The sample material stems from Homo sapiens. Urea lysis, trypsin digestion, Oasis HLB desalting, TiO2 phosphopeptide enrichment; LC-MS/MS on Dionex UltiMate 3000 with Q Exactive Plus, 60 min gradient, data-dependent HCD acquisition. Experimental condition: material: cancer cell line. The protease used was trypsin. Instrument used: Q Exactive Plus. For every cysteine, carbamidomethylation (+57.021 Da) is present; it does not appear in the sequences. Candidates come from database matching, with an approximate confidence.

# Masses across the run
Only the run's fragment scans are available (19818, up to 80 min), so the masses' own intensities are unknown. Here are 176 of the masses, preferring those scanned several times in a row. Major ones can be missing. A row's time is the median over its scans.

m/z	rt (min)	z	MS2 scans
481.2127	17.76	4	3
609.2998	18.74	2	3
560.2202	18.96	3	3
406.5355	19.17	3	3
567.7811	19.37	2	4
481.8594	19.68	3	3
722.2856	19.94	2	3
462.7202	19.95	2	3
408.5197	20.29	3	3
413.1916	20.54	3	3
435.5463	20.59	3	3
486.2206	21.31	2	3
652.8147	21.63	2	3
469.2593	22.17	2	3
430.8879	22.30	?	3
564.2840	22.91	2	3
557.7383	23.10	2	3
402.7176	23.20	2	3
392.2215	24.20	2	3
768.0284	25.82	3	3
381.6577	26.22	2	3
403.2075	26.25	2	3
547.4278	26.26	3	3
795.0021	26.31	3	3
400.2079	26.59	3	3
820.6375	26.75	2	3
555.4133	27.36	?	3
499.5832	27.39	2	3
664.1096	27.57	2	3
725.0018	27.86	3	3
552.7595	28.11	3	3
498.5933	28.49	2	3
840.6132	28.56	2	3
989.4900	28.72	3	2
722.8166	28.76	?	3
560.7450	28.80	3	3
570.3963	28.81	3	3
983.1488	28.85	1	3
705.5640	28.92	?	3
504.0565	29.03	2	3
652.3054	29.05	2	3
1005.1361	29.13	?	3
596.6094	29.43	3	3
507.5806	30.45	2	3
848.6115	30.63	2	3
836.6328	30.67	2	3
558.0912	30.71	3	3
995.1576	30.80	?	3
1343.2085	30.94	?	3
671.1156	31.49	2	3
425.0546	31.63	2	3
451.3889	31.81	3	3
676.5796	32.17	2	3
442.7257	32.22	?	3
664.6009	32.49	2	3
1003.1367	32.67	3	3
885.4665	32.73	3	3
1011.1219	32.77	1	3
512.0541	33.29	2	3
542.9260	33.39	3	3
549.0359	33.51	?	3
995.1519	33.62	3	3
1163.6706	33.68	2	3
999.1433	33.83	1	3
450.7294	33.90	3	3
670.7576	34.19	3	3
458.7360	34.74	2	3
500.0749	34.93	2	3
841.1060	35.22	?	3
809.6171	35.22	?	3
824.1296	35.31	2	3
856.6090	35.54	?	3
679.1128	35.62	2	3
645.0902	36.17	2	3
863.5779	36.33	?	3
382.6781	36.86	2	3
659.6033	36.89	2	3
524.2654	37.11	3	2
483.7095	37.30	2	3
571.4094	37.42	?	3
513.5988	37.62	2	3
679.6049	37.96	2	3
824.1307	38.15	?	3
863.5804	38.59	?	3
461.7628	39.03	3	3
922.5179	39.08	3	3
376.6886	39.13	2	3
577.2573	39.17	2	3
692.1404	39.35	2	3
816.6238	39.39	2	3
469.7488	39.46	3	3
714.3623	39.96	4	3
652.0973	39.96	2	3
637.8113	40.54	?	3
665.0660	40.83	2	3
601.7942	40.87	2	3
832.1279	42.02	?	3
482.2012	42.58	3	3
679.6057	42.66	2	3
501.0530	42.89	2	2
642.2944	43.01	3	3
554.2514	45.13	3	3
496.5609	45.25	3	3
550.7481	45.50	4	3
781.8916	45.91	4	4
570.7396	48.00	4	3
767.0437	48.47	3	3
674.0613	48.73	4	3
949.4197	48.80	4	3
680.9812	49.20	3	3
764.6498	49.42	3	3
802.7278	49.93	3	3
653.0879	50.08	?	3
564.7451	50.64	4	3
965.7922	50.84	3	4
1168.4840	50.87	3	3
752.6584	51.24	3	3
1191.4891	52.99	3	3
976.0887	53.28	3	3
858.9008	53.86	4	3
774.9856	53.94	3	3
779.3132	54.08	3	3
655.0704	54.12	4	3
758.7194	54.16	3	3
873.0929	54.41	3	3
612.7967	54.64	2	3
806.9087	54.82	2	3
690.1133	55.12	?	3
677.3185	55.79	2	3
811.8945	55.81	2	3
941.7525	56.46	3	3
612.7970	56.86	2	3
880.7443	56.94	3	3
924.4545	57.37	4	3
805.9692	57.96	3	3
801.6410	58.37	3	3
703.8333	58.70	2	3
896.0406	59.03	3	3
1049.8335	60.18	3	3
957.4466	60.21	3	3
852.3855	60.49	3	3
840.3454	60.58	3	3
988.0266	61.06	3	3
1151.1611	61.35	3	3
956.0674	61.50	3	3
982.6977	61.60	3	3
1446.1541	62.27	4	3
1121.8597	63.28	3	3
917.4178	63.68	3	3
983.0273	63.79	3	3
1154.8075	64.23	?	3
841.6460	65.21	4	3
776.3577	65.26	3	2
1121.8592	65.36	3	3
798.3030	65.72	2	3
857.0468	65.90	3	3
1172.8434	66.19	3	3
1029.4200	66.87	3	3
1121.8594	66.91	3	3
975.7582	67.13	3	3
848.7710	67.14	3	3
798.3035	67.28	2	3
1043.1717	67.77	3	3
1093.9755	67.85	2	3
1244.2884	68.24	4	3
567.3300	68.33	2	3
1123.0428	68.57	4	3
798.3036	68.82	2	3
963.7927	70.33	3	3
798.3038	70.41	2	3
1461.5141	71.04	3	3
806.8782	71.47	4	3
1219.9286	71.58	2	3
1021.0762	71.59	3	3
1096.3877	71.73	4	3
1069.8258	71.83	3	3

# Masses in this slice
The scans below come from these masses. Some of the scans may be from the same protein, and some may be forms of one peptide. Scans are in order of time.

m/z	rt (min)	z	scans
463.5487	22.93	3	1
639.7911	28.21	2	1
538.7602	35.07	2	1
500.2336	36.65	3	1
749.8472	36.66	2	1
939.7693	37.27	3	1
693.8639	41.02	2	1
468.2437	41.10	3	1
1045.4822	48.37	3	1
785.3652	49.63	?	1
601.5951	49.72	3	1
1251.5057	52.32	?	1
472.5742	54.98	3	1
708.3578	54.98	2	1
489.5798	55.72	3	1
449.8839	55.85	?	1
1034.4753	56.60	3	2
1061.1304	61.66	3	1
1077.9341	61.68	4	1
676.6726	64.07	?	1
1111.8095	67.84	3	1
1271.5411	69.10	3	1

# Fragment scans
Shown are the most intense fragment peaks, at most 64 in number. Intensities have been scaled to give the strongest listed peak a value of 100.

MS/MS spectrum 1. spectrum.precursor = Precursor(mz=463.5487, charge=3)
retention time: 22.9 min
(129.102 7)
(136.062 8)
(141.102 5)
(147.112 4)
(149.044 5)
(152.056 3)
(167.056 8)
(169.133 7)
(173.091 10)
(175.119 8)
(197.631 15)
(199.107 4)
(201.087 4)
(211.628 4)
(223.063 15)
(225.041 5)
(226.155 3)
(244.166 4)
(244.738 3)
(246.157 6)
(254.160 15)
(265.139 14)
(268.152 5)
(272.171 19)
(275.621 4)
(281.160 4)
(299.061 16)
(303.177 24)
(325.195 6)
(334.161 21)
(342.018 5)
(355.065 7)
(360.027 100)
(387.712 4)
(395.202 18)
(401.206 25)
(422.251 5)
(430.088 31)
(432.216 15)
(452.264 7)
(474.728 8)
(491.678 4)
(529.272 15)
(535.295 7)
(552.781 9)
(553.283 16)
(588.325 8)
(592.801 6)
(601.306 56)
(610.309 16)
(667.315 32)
Candidate sequences:
- APRPPSSS(+79.97)PEQR	0.65
- APRPPSS(+79.97)SPEQR	0.20
- APRPPS(+79.97)SSPEQR	0.15
Source protein: Serine/threonine-protein phosphatase 6 regulatory subunit 3 (PPP6R3, Q5H9R7)
Ions assigned under the best match: 141.102 = a2 | 175.119 = y1 | 211.628 = b4(2+) | 265.139 = y4(2+) | 303.177 = y2 | 325.195 = b3 | 422.251 = b4 | 432.216 = y3 | 529.272 = y4 | 588.325 = b6-H2O | 610.309 = y11-H3PO4(2+)

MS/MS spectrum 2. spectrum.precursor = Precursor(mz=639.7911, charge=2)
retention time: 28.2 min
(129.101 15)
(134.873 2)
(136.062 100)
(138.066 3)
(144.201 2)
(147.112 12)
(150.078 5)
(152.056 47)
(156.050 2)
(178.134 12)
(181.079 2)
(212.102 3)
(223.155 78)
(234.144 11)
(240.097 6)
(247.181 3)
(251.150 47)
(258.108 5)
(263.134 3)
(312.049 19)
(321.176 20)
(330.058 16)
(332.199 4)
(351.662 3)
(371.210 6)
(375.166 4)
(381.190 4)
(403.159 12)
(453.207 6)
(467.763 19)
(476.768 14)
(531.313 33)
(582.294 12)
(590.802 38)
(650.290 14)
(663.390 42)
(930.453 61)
Candidate sequences:
- HISDQS(+79.97)PLSSK	0.95
Source protein: Lamina-associated polypeptide 2, isoform alpha (TMPO, P42166)
Ions assigned: 129.101 = y1-H2O | 147.112 = y1 | 223.155 = a2 | 234.144 = y2 | 251.150 = b2 | 321.176 = y3 | 453.207 = b4 | 531.313 = y5 | 590.802 = parent-H3PO4(2+) | 650.290 = b6-H3PO4 | 930.453 = y9-H3PO4

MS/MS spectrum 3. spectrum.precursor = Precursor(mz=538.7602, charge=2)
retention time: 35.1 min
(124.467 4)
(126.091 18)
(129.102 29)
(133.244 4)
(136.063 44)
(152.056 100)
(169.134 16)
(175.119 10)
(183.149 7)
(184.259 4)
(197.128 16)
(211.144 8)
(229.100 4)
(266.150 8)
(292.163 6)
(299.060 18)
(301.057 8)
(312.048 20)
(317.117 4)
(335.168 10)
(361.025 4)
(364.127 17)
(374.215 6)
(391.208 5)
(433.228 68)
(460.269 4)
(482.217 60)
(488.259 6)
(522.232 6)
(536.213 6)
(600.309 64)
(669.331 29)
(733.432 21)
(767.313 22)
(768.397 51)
Candidate sequences:
- IPVS(+79.97)PEQAR	0.99
Source protein: Actin-related protein 8 (ACTR8, Q9H981)
Ions assigned: 169.134 = int(PV-CO) | 175.119 = y1 | 183.149 = a2 | 197.128 = int(PV) | 211.144 = b2 | 335.168 = y6-H3PO4(2+) | 364.127 = int(PVS(+79.97)) | 374.215 = y3 | 433.228 = y8-H3PO4(2+) | 482.217 = y8(2+) | 600.309 = y5 | 669.331 = y6-H3PO4 | 767.313 = y6 | 768.397 = y7-H3PO4

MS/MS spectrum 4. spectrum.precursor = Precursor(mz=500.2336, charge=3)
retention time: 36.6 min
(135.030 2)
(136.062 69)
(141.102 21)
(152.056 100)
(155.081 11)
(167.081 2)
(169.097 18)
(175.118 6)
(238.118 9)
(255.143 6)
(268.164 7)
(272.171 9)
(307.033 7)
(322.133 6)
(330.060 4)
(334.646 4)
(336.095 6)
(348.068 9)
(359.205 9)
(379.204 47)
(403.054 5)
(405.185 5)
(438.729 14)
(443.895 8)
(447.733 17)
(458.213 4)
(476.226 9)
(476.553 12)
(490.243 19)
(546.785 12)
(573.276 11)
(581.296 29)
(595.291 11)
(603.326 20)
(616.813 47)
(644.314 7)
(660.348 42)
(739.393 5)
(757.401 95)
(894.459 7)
Candidate sequences:
- APAS(+79.97)PTHPGLMSPR	0.99
Source protein: Forkhead box protein K1 (FOXK1, P85037)
Ions assigned: 141.102 = a2 | 155.081 = int(PG) | 169.097 = b2 | 175.118 = y1 | 255.143 = y2-NH3 | 268.164 = int(PGL) | 272.171 = y2 | 336.095 = int(PAS(+79.97)) | 359.205 = y3 | 379.204 = y7(2+) | 438.729 = y8-H2O(2+) | 447.733 = y8(2+) | 476.553 = y13(3+) | 490.243 = y4 | 546.785 = y10(2+) | 581.296 = y11-H3PO4(2+) | 603.326 = y5 | 616.813 = y12-H3PO4(2+) | 644.314 = b7-H3PO4 | 660.348 = y6 | 739.393 = y7-H2O | 757.401 = y7 | 894.459 = y8

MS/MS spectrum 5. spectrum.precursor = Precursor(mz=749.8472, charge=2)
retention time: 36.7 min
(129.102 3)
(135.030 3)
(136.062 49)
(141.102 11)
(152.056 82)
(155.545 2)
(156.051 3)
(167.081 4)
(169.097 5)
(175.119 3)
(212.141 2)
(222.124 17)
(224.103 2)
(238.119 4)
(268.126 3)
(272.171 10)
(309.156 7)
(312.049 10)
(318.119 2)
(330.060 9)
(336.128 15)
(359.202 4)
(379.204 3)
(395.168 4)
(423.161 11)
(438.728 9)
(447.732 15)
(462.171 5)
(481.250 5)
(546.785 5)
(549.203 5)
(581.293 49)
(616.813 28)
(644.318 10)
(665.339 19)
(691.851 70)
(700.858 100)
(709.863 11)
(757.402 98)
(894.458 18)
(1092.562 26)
The same neutral mass as scan 4, in a different charge state and at about the same time. The peaks in common include that scan's y1, y2, y3, y7, y7(2+), y8, y8(2+) and y10(2+).
Candidate sequences:
- APAS(+79.97)PTHPGLMSPR	0.99
Source protein: Forkhead box protein K1 (FOXK1, P85037)
Ions assigned: 141.102 = a2 | 169.097 = b2 | 175.119 = y1 | 212.141 = a3 | 222.124 = b3-H2O | 272.171 = y2 | 309.156 = b4-H3PO4 | 359.202 = y3 | 379.204 = y7(2+) | 438.728 = y8-H2O(2+) | 447.732 = y8(2+) | 546.785 = y10(2+) | 581.293 = y11-H3PO4(2+) | 616.813 = y12-H3PO4(2+) | 644.318 = b7-H3PO4 | 665.339 = y13-H3PO4(2+) | 700.858 = parent-H3PO4(2+) | 757.402 = y7 | 894.458 = y8 | 1092.562 = y10

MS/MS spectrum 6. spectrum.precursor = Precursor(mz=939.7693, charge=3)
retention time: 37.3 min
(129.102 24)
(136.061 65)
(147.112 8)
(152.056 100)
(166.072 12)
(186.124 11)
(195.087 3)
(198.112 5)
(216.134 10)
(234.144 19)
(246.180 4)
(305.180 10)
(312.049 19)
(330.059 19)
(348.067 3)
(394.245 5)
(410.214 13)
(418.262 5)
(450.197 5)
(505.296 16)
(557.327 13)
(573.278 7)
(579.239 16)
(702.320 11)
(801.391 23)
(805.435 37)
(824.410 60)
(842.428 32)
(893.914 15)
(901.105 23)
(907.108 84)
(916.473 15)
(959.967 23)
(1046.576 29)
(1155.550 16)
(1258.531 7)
Candidate sequences:
- SKGHYEVTGS(+79.97)DDETGKLQGSGVSLASK	0.55
- SKGHYEVT(+79.97)GSDDETGKLQGSGVSLASK	0.30
- SKGHYEVTGSDDET(+79.97)GKLQGSGVSLASK	0.15
Source protein: Neuroblast differentiation-associated protein AHNAK (AHNAK, Q09666)
Ions assigned under the best match: 129.102 = y1-H2O | 147.112 = y1 | 186.124 = int(KG) | 195.087 = int(GH) | 216.134 = b2 | 234.144 = y2 | 305.180 = y3 | 410.214 = b4 | 418.262 = y4 | 505.296 = y5 | 573.278 = b5 | 702.320 = b6 | 801.391 = b7 | 805.435 = y9 | 893.914 = b17-H3PO4(2+) | 907.108 = parent-H3PO4(3+) | 916.473 = y10-NH3 | 959.967 = y20-H3PO4(2+) | 1046.576 = y11 | 1155.550 = y23-H3PO4(2+) | 1258.531 = b12-H3PO4

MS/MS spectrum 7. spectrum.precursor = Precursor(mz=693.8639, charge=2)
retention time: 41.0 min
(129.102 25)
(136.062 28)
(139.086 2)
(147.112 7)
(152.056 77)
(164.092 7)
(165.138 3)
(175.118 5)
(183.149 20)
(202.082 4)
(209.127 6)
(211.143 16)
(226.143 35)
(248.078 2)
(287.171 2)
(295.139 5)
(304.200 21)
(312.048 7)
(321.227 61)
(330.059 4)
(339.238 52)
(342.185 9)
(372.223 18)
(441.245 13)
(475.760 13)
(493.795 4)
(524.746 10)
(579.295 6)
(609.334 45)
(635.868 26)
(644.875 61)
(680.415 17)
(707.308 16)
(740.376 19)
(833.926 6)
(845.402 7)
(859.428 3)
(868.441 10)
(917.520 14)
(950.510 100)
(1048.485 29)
Candidate sequences:
- KPIPIMPAS(+79.97)PQK	0.99
Source protein: Dynamin-1-like protein (DNM1L, O00429)
Ions assigned: 129.102 = y1-H2O | 147.112 = y1 | 183.149 = int(PI-CO) | 209.127 = b2-NH3 | 211.143 = int(PI) | 321.227 = b3-H2O | 339.238 = b3 | 342.185 = int(PIM) | 372.223 = y3 | 441.245 = y4-H3PO4 | 475.760 = y9-H3PO4(2+) | 524.746 = y9(2+) | 609.334 = y6-H3PO4 | 644.875 = parent-H3PO4(2+) | 680.415 = b6 | 707.308 = y6 | 740.376 = y7-H3PO4 | 917.520 = b9-H3PO4 | 950.510 = y9-H3PO4 | 1048.485 = y9

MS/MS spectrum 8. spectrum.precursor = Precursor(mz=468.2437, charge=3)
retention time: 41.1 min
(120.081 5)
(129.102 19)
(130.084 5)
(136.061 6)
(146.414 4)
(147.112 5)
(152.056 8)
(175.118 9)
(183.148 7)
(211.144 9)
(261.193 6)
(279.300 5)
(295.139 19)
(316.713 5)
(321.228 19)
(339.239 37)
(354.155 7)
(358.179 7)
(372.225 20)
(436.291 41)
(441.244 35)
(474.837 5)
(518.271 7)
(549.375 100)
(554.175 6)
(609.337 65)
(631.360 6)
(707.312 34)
Against scan 7, the neutral mass is about 16.00 Da heavier. Recurring here: that scan's b3, y1, y3 and y6.
Candidate sequences:
- KPIPIM(+15.99)PAS(+79.97)PQK	0.99
Source protein: Dynamin-1-like protein (DNM1L, O00429)
Ions assigned: 129.102 = y1-H2O | 130.084 = y1-NH3 | 147.112 = y1 | 183.148 = int(PI-CO) | 211.144 = int(PI) | 321.228 = b3-H2O | 339.239 = b3 | 354.155 = y6(2+) | 358.179 = int(PIM(+15.99)) | 372.225 = y3 | 436.291 = b4 | 441.244 = y4-H3PO4 | 549.375 = b5 | 609.337 = y6-H3PO4 | 707.312 = y6

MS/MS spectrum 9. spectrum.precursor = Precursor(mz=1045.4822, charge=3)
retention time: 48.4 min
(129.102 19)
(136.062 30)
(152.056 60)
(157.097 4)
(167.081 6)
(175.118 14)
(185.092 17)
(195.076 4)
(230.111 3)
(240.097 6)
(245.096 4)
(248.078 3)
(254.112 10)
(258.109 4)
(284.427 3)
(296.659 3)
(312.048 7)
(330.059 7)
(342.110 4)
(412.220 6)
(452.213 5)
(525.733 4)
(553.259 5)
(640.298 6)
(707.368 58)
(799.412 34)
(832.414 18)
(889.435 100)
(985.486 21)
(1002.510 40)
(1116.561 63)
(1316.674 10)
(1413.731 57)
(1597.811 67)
Candidate sequences:
- QEKPSSPS(+79.97)PM(+15.99)PSSTPSPSLNLGNTEEAIR	0.65
- QEKPSS(+79.97)PSPM(+15.99)PSSTPSPSLNLGNTEEAIR	0.20
Source protein: Caveolae-associated protein 2 (CAVIN2, O95810)
Ions assigned under the best match: 175.118 = y1 | 185.092 = b3-NH3(2+) | 230.111 = a2 | 240.097 = b2-H2O | 245.096 = int(PM(+15.99)) | 258.109 = b2 | 412.220 = int(PSLN) | 553.259 = b5-NH3 | 640.298 = b6-NH3 | 707.368 = y13(2+) | 799.412 = y15(2+) | 832.414 = y7 | 889.435 = y8 | 985.486 = y19(2+) | 1002.510 = y9 | 1116.561 = y10 | 1316.674 = y12 | 1413.731 = y13 | 1597.811 = y15

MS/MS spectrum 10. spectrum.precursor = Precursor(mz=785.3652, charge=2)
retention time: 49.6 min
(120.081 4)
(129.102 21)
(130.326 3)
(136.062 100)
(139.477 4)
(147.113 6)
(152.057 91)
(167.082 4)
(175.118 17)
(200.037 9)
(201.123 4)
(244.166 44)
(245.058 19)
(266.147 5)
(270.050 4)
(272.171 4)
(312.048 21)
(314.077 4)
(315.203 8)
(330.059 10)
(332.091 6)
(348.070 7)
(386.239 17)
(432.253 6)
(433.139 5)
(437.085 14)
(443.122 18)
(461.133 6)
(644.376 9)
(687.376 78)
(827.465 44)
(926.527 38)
Candidate sequences:
- ISM(+15.99)S(+79.97)EVDLNVAAPK	0.85
- IS(+79.97)M(+15.99)SEVDLNVAAPK	0.15
Source protein: Neuroblast differentiation-associated protein AHNAK (AHNAK, Q09666)
Ions assigned under the best match: 129.102 = y1-H2O | 147.113 = y1 | 201.123 = b2 | 244.166 = y2 | 315.203 = y3 | 386.239 = y4 | 827.465 = y8 | 926.527 = y9

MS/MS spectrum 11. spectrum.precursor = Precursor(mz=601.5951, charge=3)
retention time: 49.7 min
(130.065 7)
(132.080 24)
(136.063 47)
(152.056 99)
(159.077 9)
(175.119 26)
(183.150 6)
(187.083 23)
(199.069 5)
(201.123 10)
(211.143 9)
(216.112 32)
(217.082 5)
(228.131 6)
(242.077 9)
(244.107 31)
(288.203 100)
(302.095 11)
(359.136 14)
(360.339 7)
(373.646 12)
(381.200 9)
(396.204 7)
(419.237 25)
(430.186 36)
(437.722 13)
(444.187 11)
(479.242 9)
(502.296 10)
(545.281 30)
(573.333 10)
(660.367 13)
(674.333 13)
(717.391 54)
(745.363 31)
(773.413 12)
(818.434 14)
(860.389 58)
Candidate sequences:
- LPS(+79.97)GSGAAS(+79.97)PTGSAVDIR	0.45
- LPSGS(+79.97)GAAS(+79.97)PTGSAVDIR	0.35
Source protein: Neuroblast differentiation-associated protein AHNAK (AHNAK, Q09666)
Ions assigned under the best match: 175.119 = y1 | 183.150 = a2 | 211.143 = b2 | 288.203 = y2 | 502.296 = y4 | 573.333 = y5 | 660.367 = y6 | 717.391 = y7 | 818.434 = y8

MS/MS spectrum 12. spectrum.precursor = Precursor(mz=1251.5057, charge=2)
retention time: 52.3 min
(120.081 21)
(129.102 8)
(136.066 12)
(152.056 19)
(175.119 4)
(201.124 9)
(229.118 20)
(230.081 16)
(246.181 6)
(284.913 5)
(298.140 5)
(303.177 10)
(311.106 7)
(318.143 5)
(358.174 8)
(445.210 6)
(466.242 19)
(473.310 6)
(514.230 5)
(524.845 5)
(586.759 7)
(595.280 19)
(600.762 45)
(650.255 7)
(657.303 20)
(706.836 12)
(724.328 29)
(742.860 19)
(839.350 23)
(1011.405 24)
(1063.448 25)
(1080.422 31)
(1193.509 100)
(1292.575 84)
Candidate sequences:
- EVFSSCSSEVVLS(+79.97)GDDEEYQR	0.99
Source protein: Neuroblast differentiation-associated protein AHNAK (AHNAK, Q09666)
Ions assigned: 120.081 = imm. F | 175.119 = y1 | 201.124 = a2 | 229.118 = b2 | 303.177 = y2 | 358.174 = b3-H2O | 445.210 = b4-H2O | 466.242 = y3 | 595.280 = y4 | 724.328 = y5 | 839.350 = y6 | 1011.405 = y8 | 1080.422 = y9-H3PO4 | 1193.509 = b11-H2O | 1292.575 = y11-H3PO4

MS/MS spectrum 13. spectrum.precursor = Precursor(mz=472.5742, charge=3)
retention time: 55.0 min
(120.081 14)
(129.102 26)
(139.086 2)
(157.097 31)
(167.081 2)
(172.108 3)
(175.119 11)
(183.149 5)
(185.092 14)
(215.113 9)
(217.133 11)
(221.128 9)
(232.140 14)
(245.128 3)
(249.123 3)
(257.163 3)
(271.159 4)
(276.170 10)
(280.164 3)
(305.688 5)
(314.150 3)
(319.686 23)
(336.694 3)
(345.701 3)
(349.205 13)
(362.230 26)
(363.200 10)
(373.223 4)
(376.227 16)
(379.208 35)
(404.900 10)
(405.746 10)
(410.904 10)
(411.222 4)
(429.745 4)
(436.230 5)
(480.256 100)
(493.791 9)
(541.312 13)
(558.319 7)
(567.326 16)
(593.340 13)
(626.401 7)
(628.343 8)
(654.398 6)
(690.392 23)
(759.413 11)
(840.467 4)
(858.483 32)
Candidate sequences:
- SPFKVS(+79.97)PLTFGR	0.99
Source protein: Caveolae-associated protein 2 (CAVIN2, O95810)
Ions assigned: 120.081 = imm. F | 157.097 = a2 | 167.081 = b2-H2O | 175.119 = y1 | 185.092 = b2 | 215.113 = y2-NH3 | 217.133 = int(PF-CO) | 221.128 = int(TF-CO) | 232.140 = y2 | 245.128 = int(PF) | 249.123 = int(TF) | 271.159 = b5-H2O(2+) | 276.170 = int(FK) | 280.164 = b5(2+) | 314.150 = b3-H2O | 336.694 = y6-H2O(2+) | 345.701 = y6(2+) | 363.200 = b7-H3PO4(2+) | 373.223 = int(PFK) | 379.208 = y3 | 429.745 = y8-H3PO4(2+) | 480.256 = y4 | 493.791 = y9-H3PO4(2+) | 541.312 = b5-H2O | 567.326 = y10-H3PO4(2+) | 593.340 = y5 | 628.343 = b6-H3PO4 | 690.392 = y6 | 759.413 = y7-H3PO4 | 858.483 = y8-H3PO4

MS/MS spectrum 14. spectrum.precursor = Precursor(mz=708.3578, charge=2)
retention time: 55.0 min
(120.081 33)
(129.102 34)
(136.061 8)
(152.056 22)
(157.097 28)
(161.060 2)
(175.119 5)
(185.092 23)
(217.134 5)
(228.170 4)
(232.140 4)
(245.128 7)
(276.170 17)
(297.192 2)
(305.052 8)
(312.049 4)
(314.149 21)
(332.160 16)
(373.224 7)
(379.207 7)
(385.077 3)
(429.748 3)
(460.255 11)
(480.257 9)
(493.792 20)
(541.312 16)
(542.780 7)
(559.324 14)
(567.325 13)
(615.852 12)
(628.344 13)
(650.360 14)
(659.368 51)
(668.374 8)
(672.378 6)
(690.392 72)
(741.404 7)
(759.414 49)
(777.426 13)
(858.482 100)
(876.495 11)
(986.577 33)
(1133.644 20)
Same neutral mass as scan 13, at another charge and at about the same time. The peaks in common include that scan's b2, y1, y2, y3, y4 and y6.
Candidate sequences:
- SPFKVS(+79.97)PLTFGR	0.99
Source protein: Caveolae-associated protein 2 (CAVIN2, O95810)
Ions assigned: 120.081 = imm. F | 157.097 = a2 | 175.119 = y1 | 185.092 = b2 | 217.134 = int(PF-CO) | 228.170 = int(KV) | 232.140 = y2 | 245.128 = int(PF) | 276.170 = int(FK) | 314.149 = b3-H2O | 332.160 = b3 | 373.224 = int(PFK) | 379.207 = y3 | 429.748 = y8-H3PO4(2+) | 460.255 = b4 | 480.257 = y4 | 493.792 = y9-H3PO4(2+) | 541.312 = b5-H2O | 542.780 = y9(2+) | 559.324 = b5 | 567.325 = y10-H3PO4(2+) | 615.852 = y11-H3PO4(2+) | 628.344 = b6-H3PO4 | 659.368 = parent-H3PO4(2+) | 672.378 = y6-H2O | 690.392 = y6 | 759.414 = y7-H3PO4 | 858.482 = y8-H3PO4 | 986.577 = y9-H3PO4 | 1133.644 = y10-H3PO4

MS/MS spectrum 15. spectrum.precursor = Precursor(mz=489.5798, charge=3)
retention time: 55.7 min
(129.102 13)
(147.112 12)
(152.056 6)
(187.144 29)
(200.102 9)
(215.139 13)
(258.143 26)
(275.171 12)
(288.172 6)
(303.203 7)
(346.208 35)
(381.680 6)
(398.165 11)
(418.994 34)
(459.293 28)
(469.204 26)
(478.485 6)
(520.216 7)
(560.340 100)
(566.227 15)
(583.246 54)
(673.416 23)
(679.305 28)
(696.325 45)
Candidate sequences:
- AS(+79.97)QEANLLTLAQK	0.99
Source protein: Mitotic deacetylase-associated SANT domain protein (MIDEAS, Q6PJG2)
Ions assigned: 129.102 = y1-H2O | 147.112 = y1 | 187.144 = int(LT-CO) | 200.102 = int(AQ) | 215.139 = int(LT) | 258.143 = y2-NH3 | 275.171 = y2 | 346.208 = y3 | 398.165 = b4-H3PO4 | 459.293 = y4 | 469.204 = b5-H3PO4 | 560.340 = y5 | 583.246 = b6-H3PO4 | 673.416 = y6 | 696.325 = b7-H3PO4

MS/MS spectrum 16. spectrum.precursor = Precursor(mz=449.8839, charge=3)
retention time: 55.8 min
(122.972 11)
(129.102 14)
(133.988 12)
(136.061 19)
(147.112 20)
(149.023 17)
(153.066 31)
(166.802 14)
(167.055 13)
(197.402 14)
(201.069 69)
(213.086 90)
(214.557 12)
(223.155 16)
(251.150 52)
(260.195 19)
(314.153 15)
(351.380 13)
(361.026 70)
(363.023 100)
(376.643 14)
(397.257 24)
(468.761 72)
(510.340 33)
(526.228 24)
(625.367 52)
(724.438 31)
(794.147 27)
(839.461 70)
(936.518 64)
Candidate sequences:
- IS(+79.97)MPDVDLHLK	0.99
Source protein: Neuroblast differentiation-associated protein AHNAK (AHNAK, Q09666)
Ions assigned: 129.102 = y1-H2O | 147.112 = y1 | 213.086 = int(PD) | 223.155 = int(LH-CO) | 251.150 = int(LH) | 260.195 = y2 | 314.153 = b3-H3PO4 | 397.257 = y3 | 468.761 = y8(2+) | 510.340 = y4 | 526.228 = b5-H3PO4 | 625.367 = y5 | 724.438 = y6 | 839.461 = y7 | 936.518 = y8

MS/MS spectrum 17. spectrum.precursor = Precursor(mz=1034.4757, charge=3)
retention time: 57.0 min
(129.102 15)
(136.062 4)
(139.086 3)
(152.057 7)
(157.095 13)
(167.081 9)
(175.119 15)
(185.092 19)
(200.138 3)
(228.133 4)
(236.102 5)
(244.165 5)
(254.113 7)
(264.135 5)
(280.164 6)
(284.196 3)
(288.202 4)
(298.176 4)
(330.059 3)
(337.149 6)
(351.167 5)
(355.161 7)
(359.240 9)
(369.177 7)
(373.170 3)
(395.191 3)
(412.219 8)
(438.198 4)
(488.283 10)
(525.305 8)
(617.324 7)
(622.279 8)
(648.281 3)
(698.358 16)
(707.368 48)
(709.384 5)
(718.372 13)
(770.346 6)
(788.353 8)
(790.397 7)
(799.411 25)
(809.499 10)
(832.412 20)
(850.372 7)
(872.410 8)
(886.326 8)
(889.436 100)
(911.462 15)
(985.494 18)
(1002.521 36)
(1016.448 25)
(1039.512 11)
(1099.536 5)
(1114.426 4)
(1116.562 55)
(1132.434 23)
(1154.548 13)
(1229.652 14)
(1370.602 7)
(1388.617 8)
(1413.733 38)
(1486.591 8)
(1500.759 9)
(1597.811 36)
Candidate sequences:
- (-17.03)-QEKPSS(+79.97)PSPMPSSTPSPSLNLGNTEEAIR	0.55
- (-17.03)-QEKPSSPS(+79.97)PMPSSTPSPSLNLGNTEEAIR	0.20
- (-17.03)-QEKPS(+79.97)SPSPMPSSTPSPSLNLGNTEEAIR	0.20
Source protein: Caveolae-associated protein 2 (CAVIN2, O95810)
Ions assigned under the best match: 175.119 = y1 | 185.092 = b3(2+) | 200.138 = int(LN-CO) | 228.133 = int(LN) | 280.164 = int(PSL-H2O) | 288.202 = y2 | 298.176 = int(PSL) | 351.167 = b3-H2O | 359.240 = y3 | 369.177 = b3 | 373.170 = int(PSST) | 412.219 = int(PSLN) | 488.283 = y4 | 525.305 = int(PSLNL) | 617.324 = y5 | 622.279 = b6-H3PO4 | 698.358 = y13-H2O(2+) | 707.368 = y13(2+) | 718.372 = y6 | 799.411 = y15(2+) | 832.412 = y7 | 872.410 = y8-NH3 | 886.326 = b8-H2O | 889.436 = y8 | 985.494 = y19(2+) | 1002.521 = y9 | 1099.536 = y21(2+) | 1114.426 = b10-H2O | 1116.562 = y10 | 1132.434 = b10 | 1229.652 = y11 | 1413.733 = y13 | 1486.591 = b14-H2O | 1500.759 = y14 | 1597.811 = y15

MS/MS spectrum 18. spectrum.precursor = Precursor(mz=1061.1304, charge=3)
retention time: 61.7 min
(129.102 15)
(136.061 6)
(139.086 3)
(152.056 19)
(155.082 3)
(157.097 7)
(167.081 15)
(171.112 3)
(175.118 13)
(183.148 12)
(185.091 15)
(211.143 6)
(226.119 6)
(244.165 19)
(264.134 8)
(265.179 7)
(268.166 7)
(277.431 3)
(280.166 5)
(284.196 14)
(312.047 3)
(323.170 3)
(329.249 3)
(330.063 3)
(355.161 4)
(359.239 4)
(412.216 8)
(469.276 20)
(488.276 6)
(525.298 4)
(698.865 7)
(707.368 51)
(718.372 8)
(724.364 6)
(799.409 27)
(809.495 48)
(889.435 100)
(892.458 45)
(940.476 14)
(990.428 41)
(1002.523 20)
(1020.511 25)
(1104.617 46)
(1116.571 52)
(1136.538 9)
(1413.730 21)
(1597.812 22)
Candidate sequences:
- (-17.03)-QEKPSS(+79.97)PS(+79.97)PMPSSTPSPSLNLGNTEEAIR	0.15
- (-17.03)-QEKPSS(+79.97)PSPMPSST(+79.97)PSPSLNLGNTEEAIR	0.15
- (-17.03)-QEKPSSPS(+79.97)PMPSST(+79.97)PSPSLNLGNTEEAIR	0.10
- (-17.03)-QEKPS(+79.97)SPS(+79.97)PMPSSTPSPSLNLGNTEEAIR	0.05
Source protein: Caveolae-associated protein 2 (CAVIN2, O95810), if the peptide is right
Ions assigned under the best match: 171.112 = int(LG) | 175.118 = y1 | 185.091 = b3(2+) | 359.239 = y3 | 412.216 = int(PSLN) | 525.298 = int(PSLNL) | 707.368 = y13(2+) | 718.372 = y6 | 799.409 = y15(2+) | 889.435 = y8 | 1002.523 = y9 | 1116.571 = y10 | 1413.730 = y13 | 1597.812 = y15

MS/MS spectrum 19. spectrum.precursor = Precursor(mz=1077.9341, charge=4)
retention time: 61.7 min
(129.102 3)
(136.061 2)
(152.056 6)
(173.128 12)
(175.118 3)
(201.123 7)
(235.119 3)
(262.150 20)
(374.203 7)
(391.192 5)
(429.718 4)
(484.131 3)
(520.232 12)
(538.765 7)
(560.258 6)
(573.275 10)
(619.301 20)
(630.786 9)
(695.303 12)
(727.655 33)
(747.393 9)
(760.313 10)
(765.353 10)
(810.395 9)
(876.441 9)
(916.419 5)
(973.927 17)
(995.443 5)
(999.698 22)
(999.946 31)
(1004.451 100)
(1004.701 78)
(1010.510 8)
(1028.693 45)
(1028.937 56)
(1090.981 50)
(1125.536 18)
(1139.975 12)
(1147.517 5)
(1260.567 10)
Candidate sequences:
- SLEETLHTVDLS(+79.97)S(+79.97)DDDLPHDEEALEDS(+79.97)AEEKVEESR	0.95
Source protein: Caveolae-associated protein 2 (CAVIN2, O95810)
Ions assigned: 173.128 = a2 | 175.118 = y1 | 201.123 = b2 | 235.119 = int(PH) | 262.150 = y2 | 374.203 = y6(2+) | 391.192 = y3 | 429.718 = y7-H2O(2+) | 520.232 = y4 | 538.765 = y9(2+) | 560.258 = b5 | 573.275 = y10-H3PO4(2+) | 619.301 = y5 | 630.786 = y11-H3PO4(2+) | 695.303 = y12-H3PO4(2+) | 747.393 = y6 | 760.313 = y19(3+) | 810.395 = b7 | 876.441 = y7 | 916.419 = y16-H3PO4(2+) | 973.927 = y17-H3PO4(2+) | 1010.510 = b9 | 1090.981 = y19-H3PO4(2+) | 1125.536 = b10 | 1139.975 = y19(2+) | 1147.517 = y20-H3PO4(2+) | 1260.567 = y11-H3PO4

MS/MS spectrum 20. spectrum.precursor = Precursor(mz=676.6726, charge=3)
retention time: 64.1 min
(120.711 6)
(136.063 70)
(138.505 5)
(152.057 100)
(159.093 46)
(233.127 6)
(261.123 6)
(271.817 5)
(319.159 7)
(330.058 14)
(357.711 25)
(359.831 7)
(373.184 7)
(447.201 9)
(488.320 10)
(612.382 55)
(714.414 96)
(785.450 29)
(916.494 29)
Candidate sequences:
- KSLVGTPY(+79.97)WMAPELISR	0.40
- KSLVGT(+79.97)PYWMAPELISR	0.40
- KS(+79.97)LVGTPYWMAPELISR	0.10
Source protein: Serine/threonine-protein kinase PAK 4 (PAK4, O96013)
Ions assigned under the best match: 159.093 = imm. W | 357.711 = y6(2+) | 488.320 = y4 | 714.414 = y6 | 785.450 = y7 | 916.494 = y8

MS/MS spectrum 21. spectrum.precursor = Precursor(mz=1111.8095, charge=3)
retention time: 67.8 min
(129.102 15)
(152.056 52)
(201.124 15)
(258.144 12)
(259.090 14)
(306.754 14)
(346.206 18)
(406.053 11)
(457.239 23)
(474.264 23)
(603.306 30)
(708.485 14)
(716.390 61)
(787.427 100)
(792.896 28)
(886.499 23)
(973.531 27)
Candidate sequences:
- GSNS(+79.97)GM(+15.99)DSNIDLTIVEDEEEESVALEQAQK	0.15
- GSNSGM(+15.99)DS(+79.97)NIDLTIVEDEEEESVALEQAQK	0.15
- GS(+79.97)NSGM(+15.99)DSNIDLTIVEDEEEESVALEQAQK	0.15
- GSNSGM(+15.99)DSNIDLT(+79.97)IVEDEEEESVALEQAQK	0.10
Source protein: Caveolae-associated protein 2 (CAVIN2, O95810), if the peptide is right
Ions assigned under the best match: 129.102 = y1-H2O | 258.144 = y2-NH3 | 259.090 = int(EE) | 346.206 = y3 | 457.239 = y4-NH3 | 474.264 = y4 | 603.306 = y5 | 716.390 = y6 | 787.427 = y7 | 886.499 = y8 | 973.531 = y9

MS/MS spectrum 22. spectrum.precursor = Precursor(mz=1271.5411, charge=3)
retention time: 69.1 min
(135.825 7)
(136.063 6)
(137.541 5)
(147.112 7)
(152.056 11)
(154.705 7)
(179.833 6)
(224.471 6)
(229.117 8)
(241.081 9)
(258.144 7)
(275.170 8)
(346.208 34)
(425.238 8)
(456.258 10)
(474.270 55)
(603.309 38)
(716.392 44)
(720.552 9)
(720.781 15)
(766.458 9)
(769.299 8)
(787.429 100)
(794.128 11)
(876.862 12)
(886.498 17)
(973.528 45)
Candidate sequences:
- ATSRGS(+79.97)NSGMDS(+79.97)NIDLTIVEDEEEESVALEQAQK	0.10
- ATSRGSNS(+79.97)GMDS(+79.97)NIDLTIVEDEEEESVALEQAQK	0.10
- ATS(+79.97)RGSNSGMDS(+79.97)NIDLTIVEDEEEESVALEQAQK	0.10
- ATSRGS(+79.97)NS(+79.97)GMDSNIDLTIVEDEEEESVALEQAQK	0.10
Source protein: Caveolae-associated protein 2 (CAVIN2, O95810), if the peptide is right
Ions assigned under the best match: 147.112 = y1 | 229.117 = int(ID) | 258.144 = y2-NH3 | 275.170 = y2 | 346.208 = y3 | 456.258 = y4-H2O | 474.270 = y4 | 603.309 = y5 | 716.392 = y6 | 720.781 = b14-H3PO4(2+) | 787.429 = y7 | 886.498 = y8 | 973.528 = y9

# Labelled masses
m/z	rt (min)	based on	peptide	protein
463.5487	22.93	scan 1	APRPPSSS(+79.97)PEQR (site uncertain)	PPP6R3
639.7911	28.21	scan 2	HISDQS(+79.97)PLSSK	TMPO
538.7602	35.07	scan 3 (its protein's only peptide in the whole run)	IPVS(+79.97)PEQAR	ACTR8 (rests on one peptide)
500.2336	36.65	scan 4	APAS(+79.97)PTHPGLMSPR	FOXK1
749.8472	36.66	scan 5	APAS(+79.97)PTHPGLMSPR	FOXK1
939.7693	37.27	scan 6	SKGHYEVTGS(+79.97)DDETGKLQGSGVSLASK (site uncertain)	AHNAK
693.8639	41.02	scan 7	KPIPIMPAS(+79.97)PQK	DNM1L
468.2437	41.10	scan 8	KPIPIM(+15.99)PAS(+79.97)PQK	DNM1L
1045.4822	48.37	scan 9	QEKPSSPS(+79.97)PM(+15.99)PSSTPSPSLNLGNTEEAIR (site uncertain)	CAVIN2
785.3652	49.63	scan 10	ISM(+15.99)S(+79.97)EVDLNVAAPK (site uncertain)	AHNAK
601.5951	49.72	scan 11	LPS(+79.97)GSGAAS(+79.97)PTGSAVDIR (site uncertain)	AHNAK
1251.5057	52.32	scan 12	EVFSSCSSEVVLS(+79.97)GDDEEYQR	AHNAK
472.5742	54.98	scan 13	SPFKVS(+79.97)PLTFGR	CAVIN2
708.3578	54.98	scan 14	SPFKVS(+79.97)PLTFGR	CAVIN2
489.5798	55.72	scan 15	AS(+79.97)QEANLLTLAQK	MIDEAS
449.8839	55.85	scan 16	IS(+79.97)MPDVDLHLK	AHNAK
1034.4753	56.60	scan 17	(-17.03)-QEKPSS(+79.97)PSPMPSSTPSPSLNLGNTEEAIR (site uncertain)	CAVIN2
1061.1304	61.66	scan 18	(-17.03)-QEKPSS(+79.97)PS(+79.97)PMPSSTPSPSLNLGNTEEAIR (only a guess)	CAVIN2, if the peptide is right
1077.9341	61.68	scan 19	SLEETLHTVDLS(+79.97)S(+79.97)DDDLPHDEEALEDS(+79.97)AEEKVEESR	CAVIN2
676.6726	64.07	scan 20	KSLVGTPY(+79.97)WMAPELISR (site uncertain)	PAK4
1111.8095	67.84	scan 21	GSNS(+79.97)GM(+15.99)DSNIDLTIVEDEEEESVALEQAQK (only a guess)	CAVIN2, if the peptide is right
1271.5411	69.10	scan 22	ATSRGS(+79.97)NSGMDS(+79.97)NIDLTIVEDEEEESVALEQAQK (only a guess)	CAVIN2, if the peptide is right

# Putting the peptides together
- Scans 6, 10, 11, 12 and 16: 5 peptides of Neuroblast differentiation-associated protein AHNAK (AHNAK, Q09666). These scans cover residues 103-123, 208-225, 569-582, 818-828 and 5832-5858 of its 5890 residues.
- Scans 9, 13, 14, 17 and 19: 3 peptides of Caveolae-associated protein 2 (CAVIN2, O95810). These scans cover residues 20-48, 192-227 and 288-299 of its 425 residues. Scans 18, 21 and 22 may belong here too.